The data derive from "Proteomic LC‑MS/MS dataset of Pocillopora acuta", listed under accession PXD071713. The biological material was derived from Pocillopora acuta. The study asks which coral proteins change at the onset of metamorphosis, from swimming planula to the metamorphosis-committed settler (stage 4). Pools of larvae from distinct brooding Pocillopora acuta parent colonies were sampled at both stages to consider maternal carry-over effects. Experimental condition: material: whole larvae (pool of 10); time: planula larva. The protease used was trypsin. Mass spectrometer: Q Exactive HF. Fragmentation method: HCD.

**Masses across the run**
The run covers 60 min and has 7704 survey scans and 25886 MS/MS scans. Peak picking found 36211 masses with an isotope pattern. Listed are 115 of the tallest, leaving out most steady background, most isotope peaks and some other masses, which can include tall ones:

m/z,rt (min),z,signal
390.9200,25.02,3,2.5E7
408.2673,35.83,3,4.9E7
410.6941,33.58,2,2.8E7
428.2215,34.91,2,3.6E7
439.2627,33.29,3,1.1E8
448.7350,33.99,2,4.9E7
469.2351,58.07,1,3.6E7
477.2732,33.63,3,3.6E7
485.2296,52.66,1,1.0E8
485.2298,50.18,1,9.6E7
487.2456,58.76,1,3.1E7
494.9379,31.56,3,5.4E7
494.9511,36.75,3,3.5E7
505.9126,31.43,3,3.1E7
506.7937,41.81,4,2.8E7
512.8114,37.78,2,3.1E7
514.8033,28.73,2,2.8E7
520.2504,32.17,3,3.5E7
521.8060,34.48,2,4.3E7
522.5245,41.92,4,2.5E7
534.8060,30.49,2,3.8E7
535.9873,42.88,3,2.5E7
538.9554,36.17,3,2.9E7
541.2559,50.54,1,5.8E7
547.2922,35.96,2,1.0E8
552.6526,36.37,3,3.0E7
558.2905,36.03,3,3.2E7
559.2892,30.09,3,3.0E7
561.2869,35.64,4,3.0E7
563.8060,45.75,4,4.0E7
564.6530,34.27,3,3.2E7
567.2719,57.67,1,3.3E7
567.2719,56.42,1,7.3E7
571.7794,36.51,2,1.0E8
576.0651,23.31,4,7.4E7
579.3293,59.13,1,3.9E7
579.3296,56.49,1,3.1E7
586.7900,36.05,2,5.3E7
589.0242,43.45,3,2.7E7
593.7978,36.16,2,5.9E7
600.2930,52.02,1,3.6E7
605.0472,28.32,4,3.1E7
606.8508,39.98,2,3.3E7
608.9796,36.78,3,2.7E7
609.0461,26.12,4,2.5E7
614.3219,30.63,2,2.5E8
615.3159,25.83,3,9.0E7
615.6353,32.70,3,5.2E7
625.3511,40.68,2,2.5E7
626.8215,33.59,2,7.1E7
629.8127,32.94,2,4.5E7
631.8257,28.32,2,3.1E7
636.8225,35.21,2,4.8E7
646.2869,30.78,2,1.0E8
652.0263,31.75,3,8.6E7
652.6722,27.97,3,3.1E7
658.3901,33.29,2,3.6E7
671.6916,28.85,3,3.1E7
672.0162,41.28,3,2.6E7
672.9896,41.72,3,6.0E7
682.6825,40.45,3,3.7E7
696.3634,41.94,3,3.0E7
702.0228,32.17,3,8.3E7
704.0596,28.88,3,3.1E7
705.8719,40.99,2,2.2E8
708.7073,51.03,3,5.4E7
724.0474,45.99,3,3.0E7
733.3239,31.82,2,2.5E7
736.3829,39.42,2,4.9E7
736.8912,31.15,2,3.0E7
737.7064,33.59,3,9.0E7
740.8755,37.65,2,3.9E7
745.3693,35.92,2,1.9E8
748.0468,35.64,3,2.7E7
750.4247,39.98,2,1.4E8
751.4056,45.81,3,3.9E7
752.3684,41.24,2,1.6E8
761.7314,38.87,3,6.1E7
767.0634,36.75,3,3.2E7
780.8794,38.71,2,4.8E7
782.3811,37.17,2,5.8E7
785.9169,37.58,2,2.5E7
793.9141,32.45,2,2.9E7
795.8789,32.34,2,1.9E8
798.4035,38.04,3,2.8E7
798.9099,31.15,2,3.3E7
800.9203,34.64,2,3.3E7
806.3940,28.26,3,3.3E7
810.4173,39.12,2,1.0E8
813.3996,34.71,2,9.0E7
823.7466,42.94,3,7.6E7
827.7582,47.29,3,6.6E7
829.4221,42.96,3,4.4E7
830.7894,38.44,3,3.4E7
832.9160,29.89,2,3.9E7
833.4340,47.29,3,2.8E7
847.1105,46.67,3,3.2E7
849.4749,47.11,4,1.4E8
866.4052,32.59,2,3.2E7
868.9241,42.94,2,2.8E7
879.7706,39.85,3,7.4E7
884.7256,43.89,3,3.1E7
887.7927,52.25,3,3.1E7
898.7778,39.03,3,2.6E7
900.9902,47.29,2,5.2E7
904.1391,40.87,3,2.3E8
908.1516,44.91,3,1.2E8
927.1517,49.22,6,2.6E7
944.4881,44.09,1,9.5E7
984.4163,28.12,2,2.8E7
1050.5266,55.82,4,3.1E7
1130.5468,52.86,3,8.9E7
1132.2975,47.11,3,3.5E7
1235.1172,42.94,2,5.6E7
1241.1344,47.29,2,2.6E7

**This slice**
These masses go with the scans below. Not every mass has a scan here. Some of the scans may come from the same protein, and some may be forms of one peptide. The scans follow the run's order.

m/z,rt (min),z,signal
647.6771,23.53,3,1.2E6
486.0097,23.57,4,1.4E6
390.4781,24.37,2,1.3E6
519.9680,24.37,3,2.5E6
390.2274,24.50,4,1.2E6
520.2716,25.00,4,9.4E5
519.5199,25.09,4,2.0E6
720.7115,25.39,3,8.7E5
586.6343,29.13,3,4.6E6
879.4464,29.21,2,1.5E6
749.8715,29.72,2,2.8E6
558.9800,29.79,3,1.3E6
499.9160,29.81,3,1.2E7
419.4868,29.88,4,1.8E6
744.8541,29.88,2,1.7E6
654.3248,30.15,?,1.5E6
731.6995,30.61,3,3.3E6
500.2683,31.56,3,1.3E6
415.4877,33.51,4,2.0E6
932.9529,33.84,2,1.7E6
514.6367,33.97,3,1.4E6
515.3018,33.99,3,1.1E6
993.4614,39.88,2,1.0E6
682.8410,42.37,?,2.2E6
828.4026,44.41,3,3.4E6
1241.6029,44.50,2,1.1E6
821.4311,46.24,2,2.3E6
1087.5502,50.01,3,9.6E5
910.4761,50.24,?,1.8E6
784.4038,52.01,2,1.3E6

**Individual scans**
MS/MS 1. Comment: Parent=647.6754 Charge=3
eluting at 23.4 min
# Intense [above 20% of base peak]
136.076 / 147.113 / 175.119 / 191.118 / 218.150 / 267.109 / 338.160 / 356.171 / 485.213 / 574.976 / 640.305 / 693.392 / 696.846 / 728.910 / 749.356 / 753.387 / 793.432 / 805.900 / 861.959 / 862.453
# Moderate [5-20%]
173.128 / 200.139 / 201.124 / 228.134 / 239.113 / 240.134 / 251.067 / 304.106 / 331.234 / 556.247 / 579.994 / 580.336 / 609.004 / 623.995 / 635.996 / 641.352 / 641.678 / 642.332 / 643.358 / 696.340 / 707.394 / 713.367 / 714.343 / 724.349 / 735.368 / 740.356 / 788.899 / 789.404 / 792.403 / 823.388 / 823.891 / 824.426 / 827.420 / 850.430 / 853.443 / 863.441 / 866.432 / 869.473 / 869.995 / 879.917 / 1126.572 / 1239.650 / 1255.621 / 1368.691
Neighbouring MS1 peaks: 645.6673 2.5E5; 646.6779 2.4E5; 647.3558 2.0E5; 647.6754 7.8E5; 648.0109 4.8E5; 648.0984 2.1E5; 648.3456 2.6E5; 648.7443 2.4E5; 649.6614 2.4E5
Ions assigned: y1 (147.11), a2 (191.12), y2-H2O (200.14), y2-NH3 (201.12), y2 (218.15), int(HE-CO) (239.11), int(HE) (267.11), y3 (331.23), b3-H2O (338.16), b3 (356.17), b4 (485.21), b5 (556.25), y16 3+ (574.98), y17 3+ (624.00), precursor-H2O 3+ (641.68), y13 2+ (693.39), y14 2+ (728.91), b14-H2O 2+ (740.36), b14 2+ (749.36), y15 2+ (793.43), b15 2+ (805.90), b16-H2O 2+ (853.44), y16 2+ (861.96)
Candidate sequences:
  AFHEASVSQDRPTAILAK	90%
From: Transketolase (pdam_00003282, A0A3M6TIH2, Pocillopora damicornis)

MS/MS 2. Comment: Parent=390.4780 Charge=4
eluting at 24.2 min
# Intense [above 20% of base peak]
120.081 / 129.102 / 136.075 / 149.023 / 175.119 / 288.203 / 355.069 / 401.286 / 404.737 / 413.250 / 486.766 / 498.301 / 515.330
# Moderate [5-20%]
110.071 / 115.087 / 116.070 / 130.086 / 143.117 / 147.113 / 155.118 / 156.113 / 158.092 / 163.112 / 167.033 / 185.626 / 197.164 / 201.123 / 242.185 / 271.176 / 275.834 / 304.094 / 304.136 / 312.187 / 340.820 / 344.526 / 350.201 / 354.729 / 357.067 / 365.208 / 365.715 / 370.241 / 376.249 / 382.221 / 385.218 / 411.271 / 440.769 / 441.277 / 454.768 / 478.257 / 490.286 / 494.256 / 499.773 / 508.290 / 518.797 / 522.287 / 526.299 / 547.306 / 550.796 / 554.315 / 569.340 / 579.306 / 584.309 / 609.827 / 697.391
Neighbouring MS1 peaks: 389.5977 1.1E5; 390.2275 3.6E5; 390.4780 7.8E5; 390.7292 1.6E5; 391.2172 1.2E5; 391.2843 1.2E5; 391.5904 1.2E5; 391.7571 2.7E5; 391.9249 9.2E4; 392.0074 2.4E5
Ions assigned: y1-NH3 (158.09), y1 (175.12), b3 2+ (185.63), b2 (242.19), y2-NH3 (271.18), b7 3+ (275.83), y2 (288.20), b3 (370.24), int(LRD) (385.22), y3 (401.29), b7-NH3 2+ (404.74), b7 2+ (413.25), b4 (441.28), b8-NH3 2+ (478.26), b8 2+ (486.77), y8-NH3 2+ (494.26), y4-NH3 (498.30), y4 (515.33), b9 2+ (522.29), y9-NH3 2+ (550.80), y5-NH3 (569.34), b10 2+ (579.31)
Candidate sequences:
  KLQALRDM[Oxidation]ANLLR as its M+1 isotope	99%
From: Transketolase (pdam_00003282, A0A3M6TIH2, Pocillopora damicornis)

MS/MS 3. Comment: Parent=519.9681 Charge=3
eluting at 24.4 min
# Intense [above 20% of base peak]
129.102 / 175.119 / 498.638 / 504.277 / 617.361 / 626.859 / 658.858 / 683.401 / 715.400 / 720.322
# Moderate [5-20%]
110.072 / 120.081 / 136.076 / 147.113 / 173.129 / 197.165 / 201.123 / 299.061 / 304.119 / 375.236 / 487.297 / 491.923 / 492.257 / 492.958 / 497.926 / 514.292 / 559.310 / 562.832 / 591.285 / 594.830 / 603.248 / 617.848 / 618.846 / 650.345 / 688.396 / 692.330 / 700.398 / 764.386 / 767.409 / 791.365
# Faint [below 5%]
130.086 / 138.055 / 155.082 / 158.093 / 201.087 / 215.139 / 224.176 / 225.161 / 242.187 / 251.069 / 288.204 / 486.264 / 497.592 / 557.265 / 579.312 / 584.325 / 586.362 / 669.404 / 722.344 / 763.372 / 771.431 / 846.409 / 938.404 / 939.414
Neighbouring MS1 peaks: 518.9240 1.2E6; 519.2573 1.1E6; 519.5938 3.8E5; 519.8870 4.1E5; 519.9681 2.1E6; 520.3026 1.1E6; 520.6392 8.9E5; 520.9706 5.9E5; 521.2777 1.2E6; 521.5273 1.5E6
Ions assigned: y1-NH3 (158.09), y1 (175.12), b2-H2O (224.18), b2-NH3 (225.16), b2 (242.19), y2 (288.20), precursor-CH4SO 3+ (498.64), precursor-NH3 3+ (514.29), y9 2+ (559.31), y10-CH4SO 2+ (562.83), b10 2+ (579.31), y5 (586.36), y10 2+ (594.83), y11-CH4SO 2+ (626.86), y11-NH3 2+ (650.35), y11 2+ (658.86), y6-CH4SO (669.40), y12-CH4SO 2+ (683.40), y12 2+ (715.40)
Candidate sequences:
  KLQALRDM[Oxidation]ANLLR	99%
From: Transketolase (pdam_00003282, A0A3M6TIH2, Pocillopora damicornis)
Probably co-isolated: RYAEAEAM[Oxidation]IESLR (3+), giving y3 (375.24), y4 (504.28), b5 (591.29), y5 (617.36), b7 (791.37), b8 (938.40)

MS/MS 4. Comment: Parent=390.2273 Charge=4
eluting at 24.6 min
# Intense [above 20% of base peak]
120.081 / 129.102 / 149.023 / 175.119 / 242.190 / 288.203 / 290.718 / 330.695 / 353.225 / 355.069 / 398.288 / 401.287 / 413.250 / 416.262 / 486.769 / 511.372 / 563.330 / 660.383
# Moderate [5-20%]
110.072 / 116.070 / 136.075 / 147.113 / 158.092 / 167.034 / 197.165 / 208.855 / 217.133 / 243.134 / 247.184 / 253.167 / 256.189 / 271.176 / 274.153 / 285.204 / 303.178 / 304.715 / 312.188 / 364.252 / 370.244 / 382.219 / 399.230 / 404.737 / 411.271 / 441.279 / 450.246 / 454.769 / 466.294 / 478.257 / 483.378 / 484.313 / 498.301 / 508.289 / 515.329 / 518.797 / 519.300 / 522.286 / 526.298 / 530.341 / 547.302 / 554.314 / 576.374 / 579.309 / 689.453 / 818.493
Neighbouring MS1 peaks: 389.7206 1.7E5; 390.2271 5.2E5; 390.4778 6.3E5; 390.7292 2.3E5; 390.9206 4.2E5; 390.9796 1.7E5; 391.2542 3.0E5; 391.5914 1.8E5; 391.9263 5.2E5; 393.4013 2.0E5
Same neutral mass as scan 3, in a different charge state and at about the same time. The peaks in common include that scan's b10 2+, y1 and y2.
Ions assigned: y1-NH3 (158.09), y1 (175.12), y2-NH3 (271.18), y2 (288.20), b3 (370.24), y3 (401.29), b7-NH3 2+ (404.74), b7 2+ (413.25), b4 (441.28), b8-NH3 2+ (478.26), b8 2+ (486.77), y4-NH3 (498.30), y4 (515.33), b9 2+ (522.29), b10 2+ (579.31)
Candidate sequences:
  KLQALRDM[Oxidation]ANLLR	99%
From: Transketolase (pdam_00003282, A0A3M6TIH2, Pocillopora damicornis)

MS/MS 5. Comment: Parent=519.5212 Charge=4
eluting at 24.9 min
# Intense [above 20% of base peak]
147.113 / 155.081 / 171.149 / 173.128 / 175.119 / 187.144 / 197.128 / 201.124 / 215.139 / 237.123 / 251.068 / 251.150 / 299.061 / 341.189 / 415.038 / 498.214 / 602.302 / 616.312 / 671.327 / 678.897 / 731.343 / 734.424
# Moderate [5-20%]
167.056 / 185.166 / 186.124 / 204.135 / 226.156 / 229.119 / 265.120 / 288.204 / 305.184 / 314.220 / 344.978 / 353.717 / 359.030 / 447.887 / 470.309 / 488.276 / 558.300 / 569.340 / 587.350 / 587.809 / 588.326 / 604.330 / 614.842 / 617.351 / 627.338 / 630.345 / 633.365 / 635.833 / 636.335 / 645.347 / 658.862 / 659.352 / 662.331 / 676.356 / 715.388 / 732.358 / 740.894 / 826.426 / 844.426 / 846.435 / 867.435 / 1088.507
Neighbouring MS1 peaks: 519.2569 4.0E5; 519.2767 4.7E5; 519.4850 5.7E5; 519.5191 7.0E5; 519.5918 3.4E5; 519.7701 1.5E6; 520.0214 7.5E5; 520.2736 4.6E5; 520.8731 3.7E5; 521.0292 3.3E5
Ions assigned: y1 (147.11), y2-H2O (186.12), y2 (204.14), a2 (237.12), b2 (265.12), int(KGK) (314.22), y3 (341.19), y12 3+ (447.89), y5 (602.30), y17 3+ (604.33), b12 2+ (616.31), b6-H2O (617.35), y12-H2O 2+ (662.33), y12 2+ (671.33), y6 (731.34), b7 (734.42), y7-H2O (826.43), y7 (844.43), y9 (1088.51)
Candidate sequences:
  TYKGKGVPGVEDLENFHGK	99%
From: Transketolase (pdam_00003282, A0A3M6TIH2, Pocillopora damicornis)

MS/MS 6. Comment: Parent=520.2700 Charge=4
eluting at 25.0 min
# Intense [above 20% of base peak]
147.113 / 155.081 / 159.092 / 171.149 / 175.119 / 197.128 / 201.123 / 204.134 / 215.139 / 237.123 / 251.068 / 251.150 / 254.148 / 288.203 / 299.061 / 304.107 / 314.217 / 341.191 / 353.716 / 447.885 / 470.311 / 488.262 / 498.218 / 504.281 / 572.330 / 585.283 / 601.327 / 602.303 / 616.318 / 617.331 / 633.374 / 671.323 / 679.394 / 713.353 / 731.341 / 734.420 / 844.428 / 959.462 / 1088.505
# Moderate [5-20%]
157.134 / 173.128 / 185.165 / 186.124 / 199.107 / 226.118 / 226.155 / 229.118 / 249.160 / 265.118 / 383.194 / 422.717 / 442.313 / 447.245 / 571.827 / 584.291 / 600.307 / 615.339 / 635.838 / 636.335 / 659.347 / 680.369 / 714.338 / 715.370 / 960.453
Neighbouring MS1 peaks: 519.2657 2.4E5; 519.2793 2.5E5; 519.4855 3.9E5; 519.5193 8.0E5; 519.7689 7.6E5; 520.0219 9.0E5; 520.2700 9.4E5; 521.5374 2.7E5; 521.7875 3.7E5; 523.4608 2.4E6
Ions assigned: y1 (147.11), y2-H2O (186.12), y2 (204.13), a2 (237.12), int(GVP) (254.15), b2 (265.12), int(KGK) (314.22), y3 (341.19), int(PGVE) (383.19), y7 2+ (422.72), y12 3+ (447.89), y4 (488.26), int(PGVED) (498.22), y5-NH3 (585.28), y5 (602.30), b12 2+ (616.32), b6-H2O (617.33), y12 2+ (671.32), y6 (731.34), b7 (734.42), y7 (844.43), y8 (959.46), y9 (1088.51)
Candidate sequences:
  TYKGKGVPGVEDLENFHGK as its M+3 isotope	99%
From: Transketolase (pdam_00003282, A0A3M6TIH2, Pocillopora damicornis)

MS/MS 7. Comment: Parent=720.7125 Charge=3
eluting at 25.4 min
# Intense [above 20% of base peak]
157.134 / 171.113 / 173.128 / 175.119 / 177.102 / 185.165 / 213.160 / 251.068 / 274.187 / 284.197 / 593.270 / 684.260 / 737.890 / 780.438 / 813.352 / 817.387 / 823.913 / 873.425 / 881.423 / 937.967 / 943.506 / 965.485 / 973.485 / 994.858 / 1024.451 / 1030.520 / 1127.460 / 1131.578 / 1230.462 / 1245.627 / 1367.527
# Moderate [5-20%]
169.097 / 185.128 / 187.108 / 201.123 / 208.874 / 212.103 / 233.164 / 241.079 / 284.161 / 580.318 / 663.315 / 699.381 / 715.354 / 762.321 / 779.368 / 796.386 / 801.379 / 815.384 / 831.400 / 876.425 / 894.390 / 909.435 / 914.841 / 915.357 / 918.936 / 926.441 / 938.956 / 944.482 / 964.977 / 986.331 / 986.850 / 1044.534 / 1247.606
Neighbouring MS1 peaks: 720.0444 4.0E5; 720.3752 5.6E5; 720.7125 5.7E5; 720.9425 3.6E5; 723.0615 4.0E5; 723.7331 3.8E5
Ions assigned: a2 (185.17), b2 (213.16), b3 (284.20), y4 (580.32), y12 2+ (737.89), y6 (780.44), y14 2+ (823.91), y15 2+ (881.42), y16 2+ (937.97), y7 (943.51), y17-NH3 2+ (964.98), y17-NH3 2+ isotope (965.49), y17 2+ (973.49), y8 (1044.53), y9 (1131.58), y10 (1245.63)
Candidate sequences:
  VLALDGDTKNSTYSLNYRK as its M+2 isotope	99%
From: Transketolase (pdam_00003282, A0A3M6TIH2, Pocillopora damicornis)

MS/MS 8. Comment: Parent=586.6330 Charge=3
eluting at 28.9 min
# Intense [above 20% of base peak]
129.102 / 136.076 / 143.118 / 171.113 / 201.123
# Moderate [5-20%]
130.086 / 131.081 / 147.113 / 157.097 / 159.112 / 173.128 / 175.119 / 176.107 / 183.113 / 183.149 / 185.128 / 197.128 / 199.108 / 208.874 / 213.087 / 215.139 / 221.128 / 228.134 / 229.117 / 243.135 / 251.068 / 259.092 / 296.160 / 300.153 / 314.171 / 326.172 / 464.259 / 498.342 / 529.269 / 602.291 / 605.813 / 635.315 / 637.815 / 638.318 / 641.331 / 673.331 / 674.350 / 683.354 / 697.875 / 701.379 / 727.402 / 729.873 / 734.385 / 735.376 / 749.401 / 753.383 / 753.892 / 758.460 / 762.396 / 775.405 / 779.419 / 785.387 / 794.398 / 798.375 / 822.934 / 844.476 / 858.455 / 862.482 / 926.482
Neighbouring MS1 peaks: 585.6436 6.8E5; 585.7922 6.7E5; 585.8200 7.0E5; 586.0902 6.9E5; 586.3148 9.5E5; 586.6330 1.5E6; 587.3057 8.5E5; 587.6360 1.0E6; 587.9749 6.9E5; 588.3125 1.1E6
Ions assigned: Imm-Y (136.08), a2 (143.12), b2 (171.11), y1 (175.12), int(ELA-H2O) (296.16), b3 (300.15), int(ELA) (314.17), b10-H2O 2+ (529.27), y9 2+ (602.29), y10-CH4SO 2+ (605.81), y10 2+ (637.82), y10 2+ isotope (638.32), y11-CH4SO 2+ (641.33), y11 2+ (673.33), y5 (683.35), y12-CH4SO 2+ (697.88), y12 2+ (729.87), y6-CH4SO (734.39), y13-CH4SO 2+ (762.40), y13-H2O 2+ (785.39), y13 2+ (794.40), y6 (798.38), y7-CH4SO (862.48), y7 (926.48)
Candidate sequences:
  AVELAANYKDM[Oxidation]TFIR	99%
From: Transketolase (pdam_00003282, A0A3M6TIH2, Pocillopora damicornis)

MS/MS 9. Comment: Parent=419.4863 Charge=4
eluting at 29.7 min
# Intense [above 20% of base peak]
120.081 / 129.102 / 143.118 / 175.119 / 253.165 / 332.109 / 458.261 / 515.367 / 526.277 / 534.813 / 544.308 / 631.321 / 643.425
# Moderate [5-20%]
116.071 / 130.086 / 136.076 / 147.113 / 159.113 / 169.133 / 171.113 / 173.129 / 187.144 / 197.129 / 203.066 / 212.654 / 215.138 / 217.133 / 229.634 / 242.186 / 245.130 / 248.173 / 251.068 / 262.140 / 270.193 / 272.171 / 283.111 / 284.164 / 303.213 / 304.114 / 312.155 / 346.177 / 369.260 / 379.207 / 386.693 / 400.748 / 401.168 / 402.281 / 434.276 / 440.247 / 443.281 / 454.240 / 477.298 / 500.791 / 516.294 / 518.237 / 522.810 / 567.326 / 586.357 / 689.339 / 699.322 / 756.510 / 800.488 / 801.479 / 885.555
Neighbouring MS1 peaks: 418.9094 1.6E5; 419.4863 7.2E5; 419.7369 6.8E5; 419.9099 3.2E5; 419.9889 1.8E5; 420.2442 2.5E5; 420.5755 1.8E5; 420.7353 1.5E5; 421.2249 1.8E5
Ions assigned: Imm-F (120.08), y1-H2O (129.10), y1-NH3 (130.09), y1 (147.11), y4 2+ (229.63), b2-NH3 (253.17), y2 (262.14), b2 (270.19), int(PVD) (312.16), int(PFT) (346.18), b3 (369.26), y7 2+ (400.75), y4-H2O (440.25), y4 (458.26), b4 (516.29), int(RVM[Oxidation]D) (518.24), y9 2+ (522.81), b5-CH4SO (567.33), y5 (586.36), b5 (631.32), y7 (800.49)
Candidate sequences:
  IRVM[Oxidation]DPFTLKPVDK	99%
From: Transketolase (pdam_00003282, A0A3M6TIH2, Pocillopora damicornis)

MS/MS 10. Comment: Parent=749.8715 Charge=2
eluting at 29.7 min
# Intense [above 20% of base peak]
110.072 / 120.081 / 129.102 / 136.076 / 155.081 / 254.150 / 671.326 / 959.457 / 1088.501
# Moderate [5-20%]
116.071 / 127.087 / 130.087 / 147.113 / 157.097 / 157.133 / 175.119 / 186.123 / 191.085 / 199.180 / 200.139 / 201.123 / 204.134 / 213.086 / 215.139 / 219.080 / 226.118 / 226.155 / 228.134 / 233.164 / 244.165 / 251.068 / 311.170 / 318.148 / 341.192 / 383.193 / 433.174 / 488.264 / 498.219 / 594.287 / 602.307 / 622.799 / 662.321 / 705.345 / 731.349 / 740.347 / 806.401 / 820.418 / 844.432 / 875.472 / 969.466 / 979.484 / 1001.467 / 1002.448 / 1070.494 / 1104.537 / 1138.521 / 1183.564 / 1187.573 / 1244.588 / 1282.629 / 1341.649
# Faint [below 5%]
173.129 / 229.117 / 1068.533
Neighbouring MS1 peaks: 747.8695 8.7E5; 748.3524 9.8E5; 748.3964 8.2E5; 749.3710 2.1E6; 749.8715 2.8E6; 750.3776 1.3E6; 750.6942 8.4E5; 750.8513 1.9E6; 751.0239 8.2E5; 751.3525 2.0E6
Ions assigned: Imm-H (110.07), Imm-F (120.08), int(PG-CO) (127.09), a2 (129.10), y1-NH3 (130.09), y1 (147.11), int(PG) (155.08), b2 (157.10), y2-H2O (186.12), int(VE-CO) (201.12), y2 (204.13), a3 (226.16), int(VE) (229.12), b3 (254.15), b4 (311.17), y3 (341.19), int(PGVE) (383.19), y4 (488.26), int(PGVED) (498.22), y10 2+ (594.29), y5 (602.31), y11 2+ (622.80), y12-H2O 2+ (662.32), y12 2+ (671.33), y6 (731.35), y7 (844.43), y8 (959.46), y9-H2O (1070.49), y9 (1088.50), y10 (1187.57), y11 (1244.59), y12 (1341.65)
Candidate sequences:
  GVPGVEDLENFHGK as its M+1 isotope	99%
From: Transketolase (pdam_00003282, A0A3M6TIH2, Pocillopora damicornis)

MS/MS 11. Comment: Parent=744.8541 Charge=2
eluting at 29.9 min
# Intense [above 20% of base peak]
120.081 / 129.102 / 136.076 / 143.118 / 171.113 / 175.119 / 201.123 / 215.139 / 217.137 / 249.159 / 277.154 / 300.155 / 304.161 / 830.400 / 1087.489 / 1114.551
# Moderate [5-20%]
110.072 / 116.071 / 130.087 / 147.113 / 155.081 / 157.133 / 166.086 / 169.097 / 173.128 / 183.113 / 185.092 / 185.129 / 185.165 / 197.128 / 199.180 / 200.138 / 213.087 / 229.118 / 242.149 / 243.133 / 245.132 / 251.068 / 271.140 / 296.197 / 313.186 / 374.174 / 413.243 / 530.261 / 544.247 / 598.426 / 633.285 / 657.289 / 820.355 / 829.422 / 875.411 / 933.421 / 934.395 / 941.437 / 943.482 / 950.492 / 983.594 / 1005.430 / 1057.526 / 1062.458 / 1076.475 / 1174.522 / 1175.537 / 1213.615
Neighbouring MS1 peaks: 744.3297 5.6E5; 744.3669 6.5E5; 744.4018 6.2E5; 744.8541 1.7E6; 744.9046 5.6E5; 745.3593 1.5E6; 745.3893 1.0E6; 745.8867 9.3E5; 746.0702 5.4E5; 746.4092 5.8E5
Compared with scan 8, this peptide measures about 269.18 Da lighter. The peaks in common include scan 8's b2 and b3. Shifted by that mass: scan 8's y7 to 657.29 (y5 here).
Ions assigned: Imm-F (120.08), Imm-Y (136.08), a2 (143.12), y1 (166.09), b2 (171.11), b3 (300.16), b4 (413.24), y5 (657.29), y6 (820.36), y7 (934.40), y8-CH4SO (941.44), b9-NH3 (943.48), y8 (1005.43), b10-H2O (1057.53), y9 (1076.48)
Candidate sequences:
  AVELAANYKDM[Oxidation]TF	99%
From: Transketolase (pdam_00003282, A0A3M6TIH2, Pocillopora damicornis)

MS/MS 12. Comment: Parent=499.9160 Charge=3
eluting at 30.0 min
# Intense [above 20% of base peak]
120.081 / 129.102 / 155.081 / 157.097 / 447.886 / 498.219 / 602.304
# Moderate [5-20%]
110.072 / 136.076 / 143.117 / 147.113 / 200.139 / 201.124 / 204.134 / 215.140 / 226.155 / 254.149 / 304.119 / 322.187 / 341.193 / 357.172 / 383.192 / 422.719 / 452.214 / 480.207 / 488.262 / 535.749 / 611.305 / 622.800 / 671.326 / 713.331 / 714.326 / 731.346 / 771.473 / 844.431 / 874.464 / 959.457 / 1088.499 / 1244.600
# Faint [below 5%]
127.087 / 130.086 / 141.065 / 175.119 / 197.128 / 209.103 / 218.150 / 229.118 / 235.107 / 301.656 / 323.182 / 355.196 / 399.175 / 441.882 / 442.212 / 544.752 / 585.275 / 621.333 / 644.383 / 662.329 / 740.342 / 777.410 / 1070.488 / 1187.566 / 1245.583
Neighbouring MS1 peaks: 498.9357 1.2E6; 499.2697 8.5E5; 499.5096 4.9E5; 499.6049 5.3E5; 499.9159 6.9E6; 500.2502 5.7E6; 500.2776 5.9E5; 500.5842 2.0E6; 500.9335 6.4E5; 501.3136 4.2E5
Compared with scan 5, this peptide measures about 577.33 Da lighter. Recurring here: that scan's y2, y3, y5, y6, y7, y9, y12 2+ and y12 3+. Shifted by that mass: scan 5's b7 to 157.10 (b2 here).
Ions assigned: Imm-H (110.07), Imm-F (120.08), int(PG-CO) (127.09), a2 (129.10), y1-NH3 (130.09), y1 (147.11), int(PG) (155.08), b2 (157.10), int(VP) (197.13), int(VE-CO) (201.12), y2 (204.13), a3 (226.16), int(VE) (229.12), b3 (254.15), y5 2+ (301.66), y3-H2O (323.18), y3 (341.19), y6-H2O 2+ (357.17), int(PGVE) (383.19), int(NFH) (399.18), y7 2+ (422.72), y12 3+ (447.89), y4 (488.26), int(PGVED) (498.22), y9-H2O 2+ (535.75), y9 2+ (544.75), y5-NH3 (585.28), y5 (602.30), int(PGVEDL) (611.31), y11 2+ (622.80), y12 2+ (671.33), y6-H2O (713.33), y6-NH3 (714.33), y6 (731.35), y7 (844.43), y8 (959.46), y9-H2O (1070.49), y9 (1088.50), y10 (1187.57), y11 (1244.60)
Candidate sequences:
  GVPGVEDLENFHGK	99%
From: Transketolase (pdam_00003282, A0A3M6TIH2, Pocillopora damicornis)

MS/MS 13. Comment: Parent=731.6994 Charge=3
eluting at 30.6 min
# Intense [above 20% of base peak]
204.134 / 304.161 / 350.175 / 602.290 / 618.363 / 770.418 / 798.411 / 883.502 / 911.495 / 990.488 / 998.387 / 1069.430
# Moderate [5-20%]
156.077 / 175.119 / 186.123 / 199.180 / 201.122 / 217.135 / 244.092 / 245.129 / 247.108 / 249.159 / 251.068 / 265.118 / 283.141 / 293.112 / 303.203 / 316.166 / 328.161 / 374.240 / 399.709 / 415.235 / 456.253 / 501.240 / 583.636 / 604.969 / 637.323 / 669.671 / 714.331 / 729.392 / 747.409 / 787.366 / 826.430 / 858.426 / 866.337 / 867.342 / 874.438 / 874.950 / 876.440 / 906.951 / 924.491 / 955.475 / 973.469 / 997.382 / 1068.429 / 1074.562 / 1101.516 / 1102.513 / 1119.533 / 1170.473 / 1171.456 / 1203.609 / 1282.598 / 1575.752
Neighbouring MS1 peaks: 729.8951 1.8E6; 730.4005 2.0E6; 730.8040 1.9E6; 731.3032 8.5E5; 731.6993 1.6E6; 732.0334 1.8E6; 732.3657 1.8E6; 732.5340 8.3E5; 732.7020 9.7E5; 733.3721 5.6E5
Ions assigned: y2-H2O (186.12), y2 (204.13), int(PF-CO) (217.14), int(EN) (244.09), int(PF) (245.13), int(YE-CO) (265.12), int(YE) (293.11), y3 (303.20), int(PFA) (316.17), b7 2+ (350.18), y4 (374.24), b8 2+ (399.71), int(PFAV) (415.24), b9 2+ (456.25), b5 (501.24), b6 (602.29), y6 (618.36), y7-H2O (729.39), y7 (747.41), a8 (770.42), b8 (798.41), y8 (876.44), a9 (883.50), b9 (911.50), y9-NH3 (973.47), y9 (990.49), b10 (1074.56), y10-H2O (1101.52), y10-NH3 (1102.51), y10 (1119.53), b11 (1203.61), y11 (1282.60)
Candidate sequences:
  ATRGDTPVIYENEEPFAVGK	99%
From: Transketolase (pdam_00003282, A0A3M6TIH2, Pocillopora damicornis)

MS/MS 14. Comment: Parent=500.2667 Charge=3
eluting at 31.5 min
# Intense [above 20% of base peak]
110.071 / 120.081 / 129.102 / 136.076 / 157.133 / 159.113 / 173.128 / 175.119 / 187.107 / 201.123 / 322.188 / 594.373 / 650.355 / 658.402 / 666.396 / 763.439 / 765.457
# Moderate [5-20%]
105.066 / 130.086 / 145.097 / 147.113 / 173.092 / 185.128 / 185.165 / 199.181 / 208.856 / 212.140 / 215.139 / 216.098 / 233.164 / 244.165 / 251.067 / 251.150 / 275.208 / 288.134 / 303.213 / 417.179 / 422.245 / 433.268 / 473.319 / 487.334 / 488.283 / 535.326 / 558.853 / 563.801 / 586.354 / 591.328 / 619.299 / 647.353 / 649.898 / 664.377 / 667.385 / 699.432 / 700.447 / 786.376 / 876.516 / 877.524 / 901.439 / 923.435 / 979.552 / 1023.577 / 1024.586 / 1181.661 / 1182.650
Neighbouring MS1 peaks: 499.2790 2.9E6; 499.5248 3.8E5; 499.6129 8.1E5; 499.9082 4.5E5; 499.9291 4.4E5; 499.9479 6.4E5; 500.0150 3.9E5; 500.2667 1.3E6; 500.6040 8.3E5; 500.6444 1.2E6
Ions assigned: y1-H2O (129.10), y1-NH3 (130.09), y1 (147.11), y3 2+ (187.11), y2 (244.17), b10 2+ (563.80), y11 2+ (650.36)
Candidate sequences:
  QAATIEQRDLEPK	65%
From: CDK5 regulatory subunit-associated protein 3 (pdam_00007078, A0A3M6T908, Pocillopora damicornis), if the peptide is right
Probably co-isolated: VSQGTFLIDIM[Oxidation]KK (3+), giving y2 (275.21), y3 (422.25), y4 (535.33), y6 (763.44), y10 (1181.66)

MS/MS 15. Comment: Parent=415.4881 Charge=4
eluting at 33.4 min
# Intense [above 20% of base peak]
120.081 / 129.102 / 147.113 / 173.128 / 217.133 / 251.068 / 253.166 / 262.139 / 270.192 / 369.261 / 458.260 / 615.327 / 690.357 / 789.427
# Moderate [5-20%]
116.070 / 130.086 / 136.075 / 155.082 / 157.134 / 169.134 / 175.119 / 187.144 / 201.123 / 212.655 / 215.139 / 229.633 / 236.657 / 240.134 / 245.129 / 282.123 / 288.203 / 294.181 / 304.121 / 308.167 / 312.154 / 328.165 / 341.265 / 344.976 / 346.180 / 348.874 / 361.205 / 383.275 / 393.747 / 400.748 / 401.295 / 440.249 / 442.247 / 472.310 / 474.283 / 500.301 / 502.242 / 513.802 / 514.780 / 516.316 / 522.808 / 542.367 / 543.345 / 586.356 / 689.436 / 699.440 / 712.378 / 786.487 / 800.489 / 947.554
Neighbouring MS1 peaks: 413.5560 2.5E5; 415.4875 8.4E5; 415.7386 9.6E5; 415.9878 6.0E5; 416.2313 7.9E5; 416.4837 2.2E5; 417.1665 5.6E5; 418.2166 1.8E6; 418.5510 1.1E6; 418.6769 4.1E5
Compared with scan 9, this peptide measures about 15.99 Da lighter. Shared peaks include scan 9's y1, y2, y4, y4 2+, y5, y7, y7 2+ and y9 2+. Shifted by that mass: scan 9's b4 to 500.30, b5 to 615.33.
Ions assigned: Imm-F (120.08), y1-H2O (129.10), y1-NH3 (130.09), y1 (147.11), int(TL-CO) (187.14), int(TL) (215.14), int(PF-CO) (217.13), y4 2+ (229.63), int(PF) (245.13), b2-NH3 (253.17), y2 (262.14), b2 (270.19), b5 2+ (308.17), int(PVD) (312.15), a3 (341.27), y9 3+ (348.87), y3 (361.21), b3 (369.26), y7 2+ (400.75), y4-H2O (440.25), y4 (458.26), y8 2+ (474.28), b4 (500.30), int(RVMD) (502.24), y9-H2O 2+ (513.80), y9 2+ (522.81), y5 (586.36), b5 (615.33), y6 (699.44), b6 (712.38), y7 (800.49), y8 (947.55)
Candidate sequences:
  IRVMDPFTLKPVDK	99%
From: Transketolase (pdam_00003282, A0A3M6TIH2, Pocillopora damicornis)

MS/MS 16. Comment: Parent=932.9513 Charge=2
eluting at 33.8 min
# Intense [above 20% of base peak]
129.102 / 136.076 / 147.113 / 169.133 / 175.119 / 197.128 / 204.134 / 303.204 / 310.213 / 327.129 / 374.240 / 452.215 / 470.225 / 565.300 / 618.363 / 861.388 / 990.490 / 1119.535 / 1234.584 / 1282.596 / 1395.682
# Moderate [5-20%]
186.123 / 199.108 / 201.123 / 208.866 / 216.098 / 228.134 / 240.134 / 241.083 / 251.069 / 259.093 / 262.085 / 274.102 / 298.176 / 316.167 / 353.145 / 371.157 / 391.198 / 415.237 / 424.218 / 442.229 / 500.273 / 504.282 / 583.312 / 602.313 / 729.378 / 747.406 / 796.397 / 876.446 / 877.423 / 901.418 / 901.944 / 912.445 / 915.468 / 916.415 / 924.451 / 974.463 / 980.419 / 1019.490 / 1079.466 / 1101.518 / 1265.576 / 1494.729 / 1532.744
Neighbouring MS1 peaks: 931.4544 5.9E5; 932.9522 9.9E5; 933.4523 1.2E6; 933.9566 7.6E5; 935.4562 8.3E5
Compared with scan 13, the neutral mass is about 328.19 Da lighter. The peaks in common include that scan's y3, y4, y6, y7, y8, y9, y10 and y11. Shifted by that mass: that scan's b6 to 274.10 (b3 here), b8 to 470.23 (b5 here), b9 to 583.31 (b6 here).
Ions assigned: y1-H2O (129.10), Imm-Y (136.08), y1 (147.11), int(PV-CO) (169.13), y2-H2O (186.12), int(PV) (197.13), int(TP) (199.11), y2 (204.13), int(AVG) (228.13), int(EE-H2O) (241.08), int(EE) (259.09), b3 (274.10), int(TPV) (298.18), y3 (303.20), int(PVI) (310.21), int(PFA) (316.17), b4-H2O (353.15), b4 (371.16), y4 (374.24), int(PFAV) (415.24), a5 (442.23), b5-H2O (452.22), b5 (470.23), y5-NH3 (504.28), b6-H2O (565.30), b6 (583.31), y6 (618.36), y7 (747.41), y14 2+ (796.40), y8 (876.45), precursor-NH3 2+ (924.45), y9 (990.49), y10-H2O (1101.52), y10 (1119.54), y11-NH3 (1265.58), y11 (1282.60), y12 (1395.68)
Candidate sequences:
  GDTPVIYENEEPFAVGK	99%
From: Transketolase (pdam_00003282, A0A3M6TIH2, Pocillopora damicornis)

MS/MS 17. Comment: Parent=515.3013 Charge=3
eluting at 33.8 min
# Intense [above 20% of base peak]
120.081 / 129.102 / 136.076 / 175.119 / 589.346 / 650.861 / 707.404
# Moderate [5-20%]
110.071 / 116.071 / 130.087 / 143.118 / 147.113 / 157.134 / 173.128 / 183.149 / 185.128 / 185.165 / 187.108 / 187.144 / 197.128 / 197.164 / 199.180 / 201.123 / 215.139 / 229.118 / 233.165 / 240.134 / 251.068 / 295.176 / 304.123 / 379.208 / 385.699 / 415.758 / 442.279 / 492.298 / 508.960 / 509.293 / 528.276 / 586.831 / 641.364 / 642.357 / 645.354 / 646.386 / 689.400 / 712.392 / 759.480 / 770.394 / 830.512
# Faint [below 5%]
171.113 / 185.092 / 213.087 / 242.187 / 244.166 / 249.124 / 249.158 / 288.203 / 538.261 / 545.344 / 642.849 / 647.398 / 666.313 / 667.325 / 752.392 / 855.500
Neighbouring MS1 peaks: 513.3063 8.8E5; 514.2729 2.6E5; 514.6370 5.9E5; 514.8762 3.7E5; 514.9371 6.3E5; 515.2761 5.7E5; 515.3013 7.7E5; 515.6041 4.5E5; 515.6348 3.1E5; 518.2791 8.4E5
Ions assigned: y1 (175.12), b2 (242.19), y2 (288.20), precursor-NH3 3+ (508.96), precursor-NH3 3+ isotope (509.29), y10 2+ (586.83), y11 2+ (650.86), y12 2+ (707.40)
Candidate sequences:
  KLQALRDMANLLR as its M+2 isotope	75%
From: Transketolase (pdam_00003282, A0A3M6TIH2, Pocillopora damicornis), if the peptide is right

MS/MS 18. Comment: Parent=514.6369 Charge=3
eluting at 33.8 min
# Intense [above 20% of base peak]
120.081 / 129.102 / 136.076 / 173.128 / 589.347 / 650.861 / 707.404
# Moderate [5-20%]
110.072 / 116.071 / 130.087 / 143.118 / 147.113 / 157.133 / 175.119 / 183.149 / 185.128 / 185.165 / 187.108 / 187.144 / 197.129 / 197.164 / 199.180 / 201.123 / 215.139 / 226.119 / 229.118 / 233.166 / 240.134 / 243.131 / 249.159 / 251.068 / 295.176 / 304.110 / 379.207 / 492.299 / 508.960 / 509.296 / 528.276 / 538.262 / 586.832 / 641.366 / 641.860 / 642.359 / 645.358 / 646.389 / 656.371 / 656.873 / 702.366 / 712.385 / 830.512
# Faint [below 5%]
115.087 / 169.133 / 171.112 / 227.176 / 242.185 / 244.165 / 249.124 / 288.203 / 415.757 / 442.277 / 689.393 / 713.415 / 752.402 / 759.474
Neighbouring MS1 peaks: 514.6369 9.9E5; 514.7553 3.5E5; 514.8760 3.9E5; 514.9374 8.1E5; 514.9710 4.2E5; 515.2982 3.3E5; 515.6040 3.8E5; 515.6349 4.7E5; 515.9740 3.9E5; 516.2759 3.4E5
Relative to scan 3, the neutral mass is about 15.99 Da lighter. The peaks in common include that scan's b2, y1 and y2. Shifted by that mass, divided by the ion's charge: scan 3's y10 2+ to 586.83, y11 2+ to 650.86, y12 2+ to 707.40.
Ions assigned: y1 (175.12), b2 (242.19), y2 (288.20), precursor-NH3 3+ (508.96), precursor-NH3 3+ isotope (509.30), y10 2+ (586.83), y11-H2O 2+ (641.86), y11 2+ (650.86), y12 2+ (707.40)
Candidate sequences:
  KLQALRDMANLLR	90%
From: Transketolase (pdam_00003282, A0A3M6TIH2, Pocillopora damicornis)

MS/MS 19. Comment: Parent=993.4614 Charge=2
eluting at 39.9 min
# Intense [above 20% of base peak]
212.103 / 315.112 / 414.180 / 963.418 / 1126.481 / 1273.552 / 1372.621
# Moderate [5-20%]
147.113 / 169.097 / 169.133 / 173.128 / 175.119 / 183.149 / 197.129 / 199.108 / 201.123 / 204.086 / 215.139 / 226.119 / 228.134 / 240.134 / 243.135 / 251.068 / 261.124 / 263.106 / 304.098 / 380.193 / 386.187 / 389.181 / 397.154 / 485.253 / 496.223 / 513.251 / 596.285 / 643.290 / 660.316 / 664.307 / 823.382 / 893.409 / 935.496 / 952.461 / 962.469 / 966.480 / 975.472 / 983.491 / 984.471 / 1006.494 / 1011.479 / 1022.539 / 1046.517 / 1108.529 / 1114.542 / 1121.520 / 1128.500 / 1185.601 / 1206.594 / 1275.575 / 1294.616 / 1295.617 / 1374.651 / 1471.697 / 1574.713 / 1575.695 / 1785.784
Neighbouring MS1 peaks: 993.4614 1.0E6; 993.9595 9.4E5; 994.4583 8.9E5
Ions assigned: a2 (173.13), y1 (175.12), b2 (201.12), int(PN) (212.10), int(YP) (261.12), int(PNC) (315.11), int(PNCV) (414.18), int(PNCVV) (513.25), b6-H2O (596.29), int(PNCVVF) (660.32), y6 (664.31), y16 2+ (893.41), y9 (963.42), y10 (1126.48), y11 (1273.55), y12 (1372.62), y13 (1471.70), y14 (1574.71), y16 (1785.78)
Candidate sequences:
  SIPNCVVFYPSDAVSCER	90%
From: Transketolase (pdam_00003282, A0A3M6TIH2, Pocillopora damicornis)

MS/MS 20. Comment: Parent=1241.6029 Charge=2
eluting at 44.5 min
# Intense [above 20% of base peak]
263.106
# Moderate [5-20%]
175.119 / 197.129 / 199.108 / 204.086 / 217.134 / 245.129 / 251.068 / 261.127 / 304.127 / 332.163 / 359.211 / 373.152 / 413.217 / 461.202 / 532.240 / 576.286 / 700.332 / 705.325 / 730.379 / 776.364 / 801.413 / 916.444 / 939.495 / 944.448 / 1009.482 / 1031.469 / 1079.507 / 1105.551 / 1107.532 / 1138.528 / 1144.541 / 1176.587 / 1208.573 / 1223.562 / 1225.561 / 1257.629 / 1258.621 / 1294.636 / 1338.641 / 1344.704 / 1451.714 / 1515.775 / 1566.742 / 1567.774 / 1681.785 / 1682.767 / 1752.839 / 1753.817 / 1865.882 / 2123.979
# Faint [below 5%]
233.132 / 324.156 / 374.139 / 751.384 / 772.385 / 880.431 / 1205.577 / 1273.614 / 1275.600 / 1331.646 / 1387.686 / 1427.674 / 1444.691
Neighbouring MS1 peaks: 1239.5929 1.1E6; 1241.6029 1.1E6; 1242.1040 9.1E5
Ions assigned: b3 (359.21), b6 (730.38), y6 (751.38), b7 (801.41), y7 (880.43), b8 (916.44), y8 (1009.48), b9 (1031.47), y9 (1138.53), b10 (1144.54), y10 (1225.56), b11 (1257.63), y11 (1338.64), y12 (1451.71), y13 (1566.74), y14 (1681.79), y15 (1752.84), y16 (1865.88), y18 (2123.98)
Candidate sequences:
  MKVEELADDLLSEEEYNDLVK	99%
From: Glycine cleavage system H protein (pdam_00010320, A0A3M6UDF0, Pocillopora damicornis)

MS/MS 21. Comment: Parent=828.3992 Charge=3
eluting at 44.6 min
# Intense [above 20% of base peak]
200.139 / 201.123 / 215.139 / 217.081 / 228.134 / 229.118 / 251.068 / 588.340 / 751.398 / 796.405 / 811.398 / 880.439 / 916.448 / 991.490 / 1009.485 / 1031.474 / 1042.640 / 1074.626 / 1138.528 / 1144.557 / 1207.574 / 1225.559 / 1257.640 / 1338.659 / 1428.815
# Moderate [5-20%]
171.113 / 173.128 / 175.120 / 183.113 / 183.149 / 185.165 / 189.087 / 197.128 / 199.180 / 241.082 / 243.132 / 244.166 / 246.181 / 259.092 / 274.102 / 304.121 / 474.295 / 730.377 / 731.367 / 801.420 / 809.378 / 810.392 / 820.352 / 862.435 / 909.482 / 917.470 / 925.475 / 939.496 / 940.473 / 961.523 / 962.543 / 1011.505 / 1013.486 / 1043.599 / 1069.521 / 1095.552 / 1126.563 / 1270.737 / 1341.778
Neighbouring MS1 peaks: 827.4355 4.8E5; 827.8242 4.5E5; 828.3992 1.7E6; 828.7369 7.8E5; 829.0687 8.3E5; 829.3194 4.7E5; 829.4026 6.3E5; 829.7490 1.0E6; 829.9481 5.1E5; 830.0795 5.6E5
Ions assigned: int(LS-CO) (173.13), int(LS-H2O) (183.11), int(SE-CO) (189.09), int(LS) (201.12), int(EL-CO) (215.14), int(SE) (217.08), int(VE) (229.12), int(EE-H2O) (241.08), int(EL) (243.13), y2 (246.18), int(EE) (259.09), y4 (474.30), y5 (588.34), b6 (730.38), y6 (751.40), b7 (801.42), y7-H2O (862.44), y7 (880.44), b8 (916.45), y8 (1009.49), b9 (1031.47), y9 (1138.53), b10 (1144.56), y10 (1225.56), b11 (1257.64)
Candidate sequences:
  MKVEELADDLLSEEEYNDLVK as its M+1 isotope	99%
From: Glycine cleavage system H protein (pdam_00010320, A0A3M6UDF0, Pocillopora damicornis)

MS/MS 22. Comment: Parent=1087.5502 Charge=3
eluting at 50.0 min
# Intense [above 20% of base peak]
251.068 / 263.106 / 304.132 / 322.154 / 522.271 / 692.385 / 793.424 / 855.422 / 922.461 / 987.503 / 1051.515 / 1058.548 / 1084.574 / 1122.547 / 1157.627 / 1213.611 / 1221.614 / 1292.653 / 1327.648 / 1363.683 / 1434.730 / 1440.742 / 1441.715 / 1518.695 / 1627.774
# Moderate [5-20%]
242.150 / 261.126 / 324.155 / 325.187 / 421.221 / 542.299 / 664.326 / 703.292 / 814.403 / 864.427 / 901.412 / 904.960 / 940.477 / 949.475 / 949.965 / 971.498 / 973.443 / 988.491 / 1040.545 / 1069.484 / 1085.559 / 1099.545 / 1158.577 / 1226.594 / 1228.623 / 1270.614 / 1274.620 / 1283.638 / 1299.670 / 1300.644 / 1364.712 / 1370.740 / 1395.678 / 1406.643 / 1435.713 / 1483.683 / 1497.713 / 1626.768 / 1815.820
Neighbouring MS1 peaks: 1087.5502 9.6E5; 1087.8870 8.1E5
Ions assigned: int(VAA) (242.15), y2 (322.15), y3 (421.22), y4 (522.27), b12 2+ (664.33), y6 (692.39), y7 (793.42), b16-H2O 2+ (855.42), b16 2+ (864.43), b17-H2O 2+ (904.96), y8 (922.46), b18-H2O 2+ (940.48), b18 2+ (949.48), b8 (971.50), y20-NH3 2+ (987.50), y9 (1051.52), y10-CH4SO (1058.55), b9 (1084.57), y10 (1122.55), b10 (1213.61), y11 (1221.61), b11 (1270.61), y12-H2O (1274.62), y12 (1292.65), b12 (1327.65), y13 (1363.68), y14 (1434.73), b13 (1440.74)
Candidate sequences:
  ILTVEDHYIEGGIGETVAAAVAEETGITVRM[Oxidation]	99%
From: Transketolase (pdam_00003282, A0A3M6TIH2, Pocillopora damicornis)

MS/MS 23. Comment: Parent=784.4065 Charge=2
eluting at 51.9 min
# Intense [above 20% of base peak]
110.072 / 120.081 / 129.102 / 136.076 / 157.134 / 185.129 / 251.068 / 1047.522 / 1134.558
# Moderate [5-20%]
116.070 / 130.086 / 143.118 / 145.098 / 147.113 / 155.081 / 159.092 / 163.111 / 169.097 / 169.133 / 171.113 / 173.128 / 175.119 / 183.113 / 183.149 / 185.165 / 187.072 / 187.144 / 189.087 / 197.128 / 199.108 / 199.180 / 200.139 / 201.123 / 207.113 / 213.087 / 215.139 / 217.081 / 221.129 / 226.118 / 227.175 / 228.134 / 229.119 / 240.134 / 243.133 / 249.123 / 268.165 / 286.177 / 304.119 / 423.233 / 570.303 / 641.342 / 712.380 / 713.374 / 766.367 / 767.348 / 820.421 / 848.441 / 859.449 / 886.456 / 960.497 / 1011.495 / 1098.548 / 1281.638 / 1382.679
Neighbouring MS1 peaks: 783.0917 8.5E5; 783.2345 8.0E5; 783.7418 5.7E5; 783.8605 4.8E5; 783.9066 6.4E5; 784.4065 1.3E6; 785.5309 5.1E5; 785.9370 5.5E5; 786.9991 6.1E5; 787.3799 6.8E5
Ions assigned: Imm-F (120.08), a2 (157.13), y1 (175.12), b2 (185.13), b3-H2O (268.17), b3 (286.18), y3 (423.23), y4 (570.30), y5 (641.34), y6 (712.38), y7 (859.45), y8 (960.50), y9 (1047.52), y10 (1134.56), y11 (1281.64), y12 (1382.68)
Candidate sequences:
  AITFSSTFAAFFTR as its M+1 isotope	99%
From: Transketolase (pdam_00003282, A0A3M6TIH2, Pocillopora damicornis)

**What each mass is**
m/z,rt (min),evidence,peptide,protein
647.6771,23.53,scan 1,AFHEASVSQDRPTAILAK,Transketolase (A0A3M6TIH2)
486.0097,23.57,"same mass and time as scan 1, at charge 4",AFHEASVSQDRPTAILAK,Transketolase (A0A3M6TIH2)
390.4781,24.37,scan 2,KLQALRDM[Oxidation]ANLLR as its M+1 isotope,Transketolase (A0A3M6TIH2)
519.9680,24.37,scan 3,KLQALRDM[Oxidation]ANLLR,Transketolase (A0A3M6TIH2)
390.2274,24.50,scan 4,KLQALRDM[Oxidation]ANLLR,Transketolase (A0A3M6TIH2)
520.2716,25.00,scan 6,TYKGKGVPGVEDLENFHGK as its M+3 isotope,Transketolase (A0A3M6TIH2)
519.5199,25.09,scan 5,TYKGKGVPGVEDLENFHGK,Transketolase (A0A3M6TIH2)
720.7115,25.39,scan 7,VLALDGDTKNSTYSLNYRK as its M+2 isotope,Transketolase (A0A3M6TIH2)
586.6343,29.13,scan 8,AVELAANYKDM[Oxidation]TFIR,Transketolase (A0A3M6TIH2)
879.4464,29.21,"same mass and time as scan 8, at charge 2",AVELAANYKDM[Oxidation]TFIR,Transketolase (A0A3M6TIH2)
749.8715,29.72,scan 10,GVPGVEDLENFHGK as its M+1 isotope,Transketolase (A0A3M6TIH2)
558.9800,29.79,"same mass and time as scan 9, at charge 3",IRVM[Oxidation]DPFTLKPVDK,Transketolase (A0A3M6TIH2)
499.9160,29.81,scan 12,GVPGVEDLENFHGK,Transketolase (A0A3M6TIH2)
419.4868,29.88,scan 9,IRVM[Oxidation]DPFTLKPVDK,Transketolase (A0A3M6TIH2)
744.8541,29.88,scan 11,AVELAANYKDM[Oxidation]TF,Transketolase (A0A3M6TIH2)
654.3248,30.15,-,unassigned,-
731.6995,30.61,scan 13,ATRGDTPVIYENEEPFAVGK,Transketolase (A0A3M6TIH2)
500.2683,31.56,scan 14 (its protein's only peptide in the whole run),QAATIEQRDLEPK (uncertain),"CDK5 regulatory subunit-associated protein 3 (A0A3M6T908), if the peptide is right (rests on one peptide)"
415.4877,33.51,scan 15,IRVMDPFTLKPVDK,Transketolase (A0A3M6TIH2)
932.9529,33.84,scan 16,GDTPVIYENEEPFAVGK,Transketolase (A0A3M6TIH2)
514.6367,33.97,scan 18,KLQALRDMANLLR,Transketolase (A0A3M6TIH2)
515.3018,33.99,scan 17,KLQALRDMANLLR as its M+2 isotope (uncertain),"Transketolase (A0A3M6TIH2), if the peptide is right"
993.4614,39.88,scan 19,SIPNCVVFYPSDAVSCER,Transketolase (A0A3M6TIH2)
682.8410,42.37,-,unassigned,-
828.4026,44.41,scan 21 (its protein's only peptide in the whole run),MKVEELADDLLSEEEYNDLVK as its M+1 isotope,Glycine cleavage system H protein (A0A3M6UDF0) (rests on one peptide)
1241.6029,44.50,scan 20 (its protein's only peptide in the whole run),MKVEELADDLLSEEEYNDLVK,Glycine cleavage system H protein (A0A3M6UDF0) (rests on one peptide)
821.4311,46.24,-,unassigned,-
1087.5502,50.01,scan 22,ILTVEDHYIEGGIGETVAAAVAEETGITVRM[Oxidation],Transketolase (A0A3M6TIH2)
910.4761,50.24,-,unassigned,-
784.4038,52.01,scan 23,AITFSSTFAAFFTR as its M+1 isotope,Transketolase (A0A3M6TIH2)

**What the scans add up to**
- Scans 1, 2, 3, 4, 5, 6, 7, 8, 9, 10, 11, 12, 13, 15, 16, 18, 19, 22 and 23: 13 peptides of Transketolase (pdam_00003282, A0A3M6TIH2, Pocillopora damicornis). These scans cover residues 12-24, 228-264, 339-357, 386-399, 443-495, 533-546 and 560-590 of its 623 residues. Scan 17 may belong here too.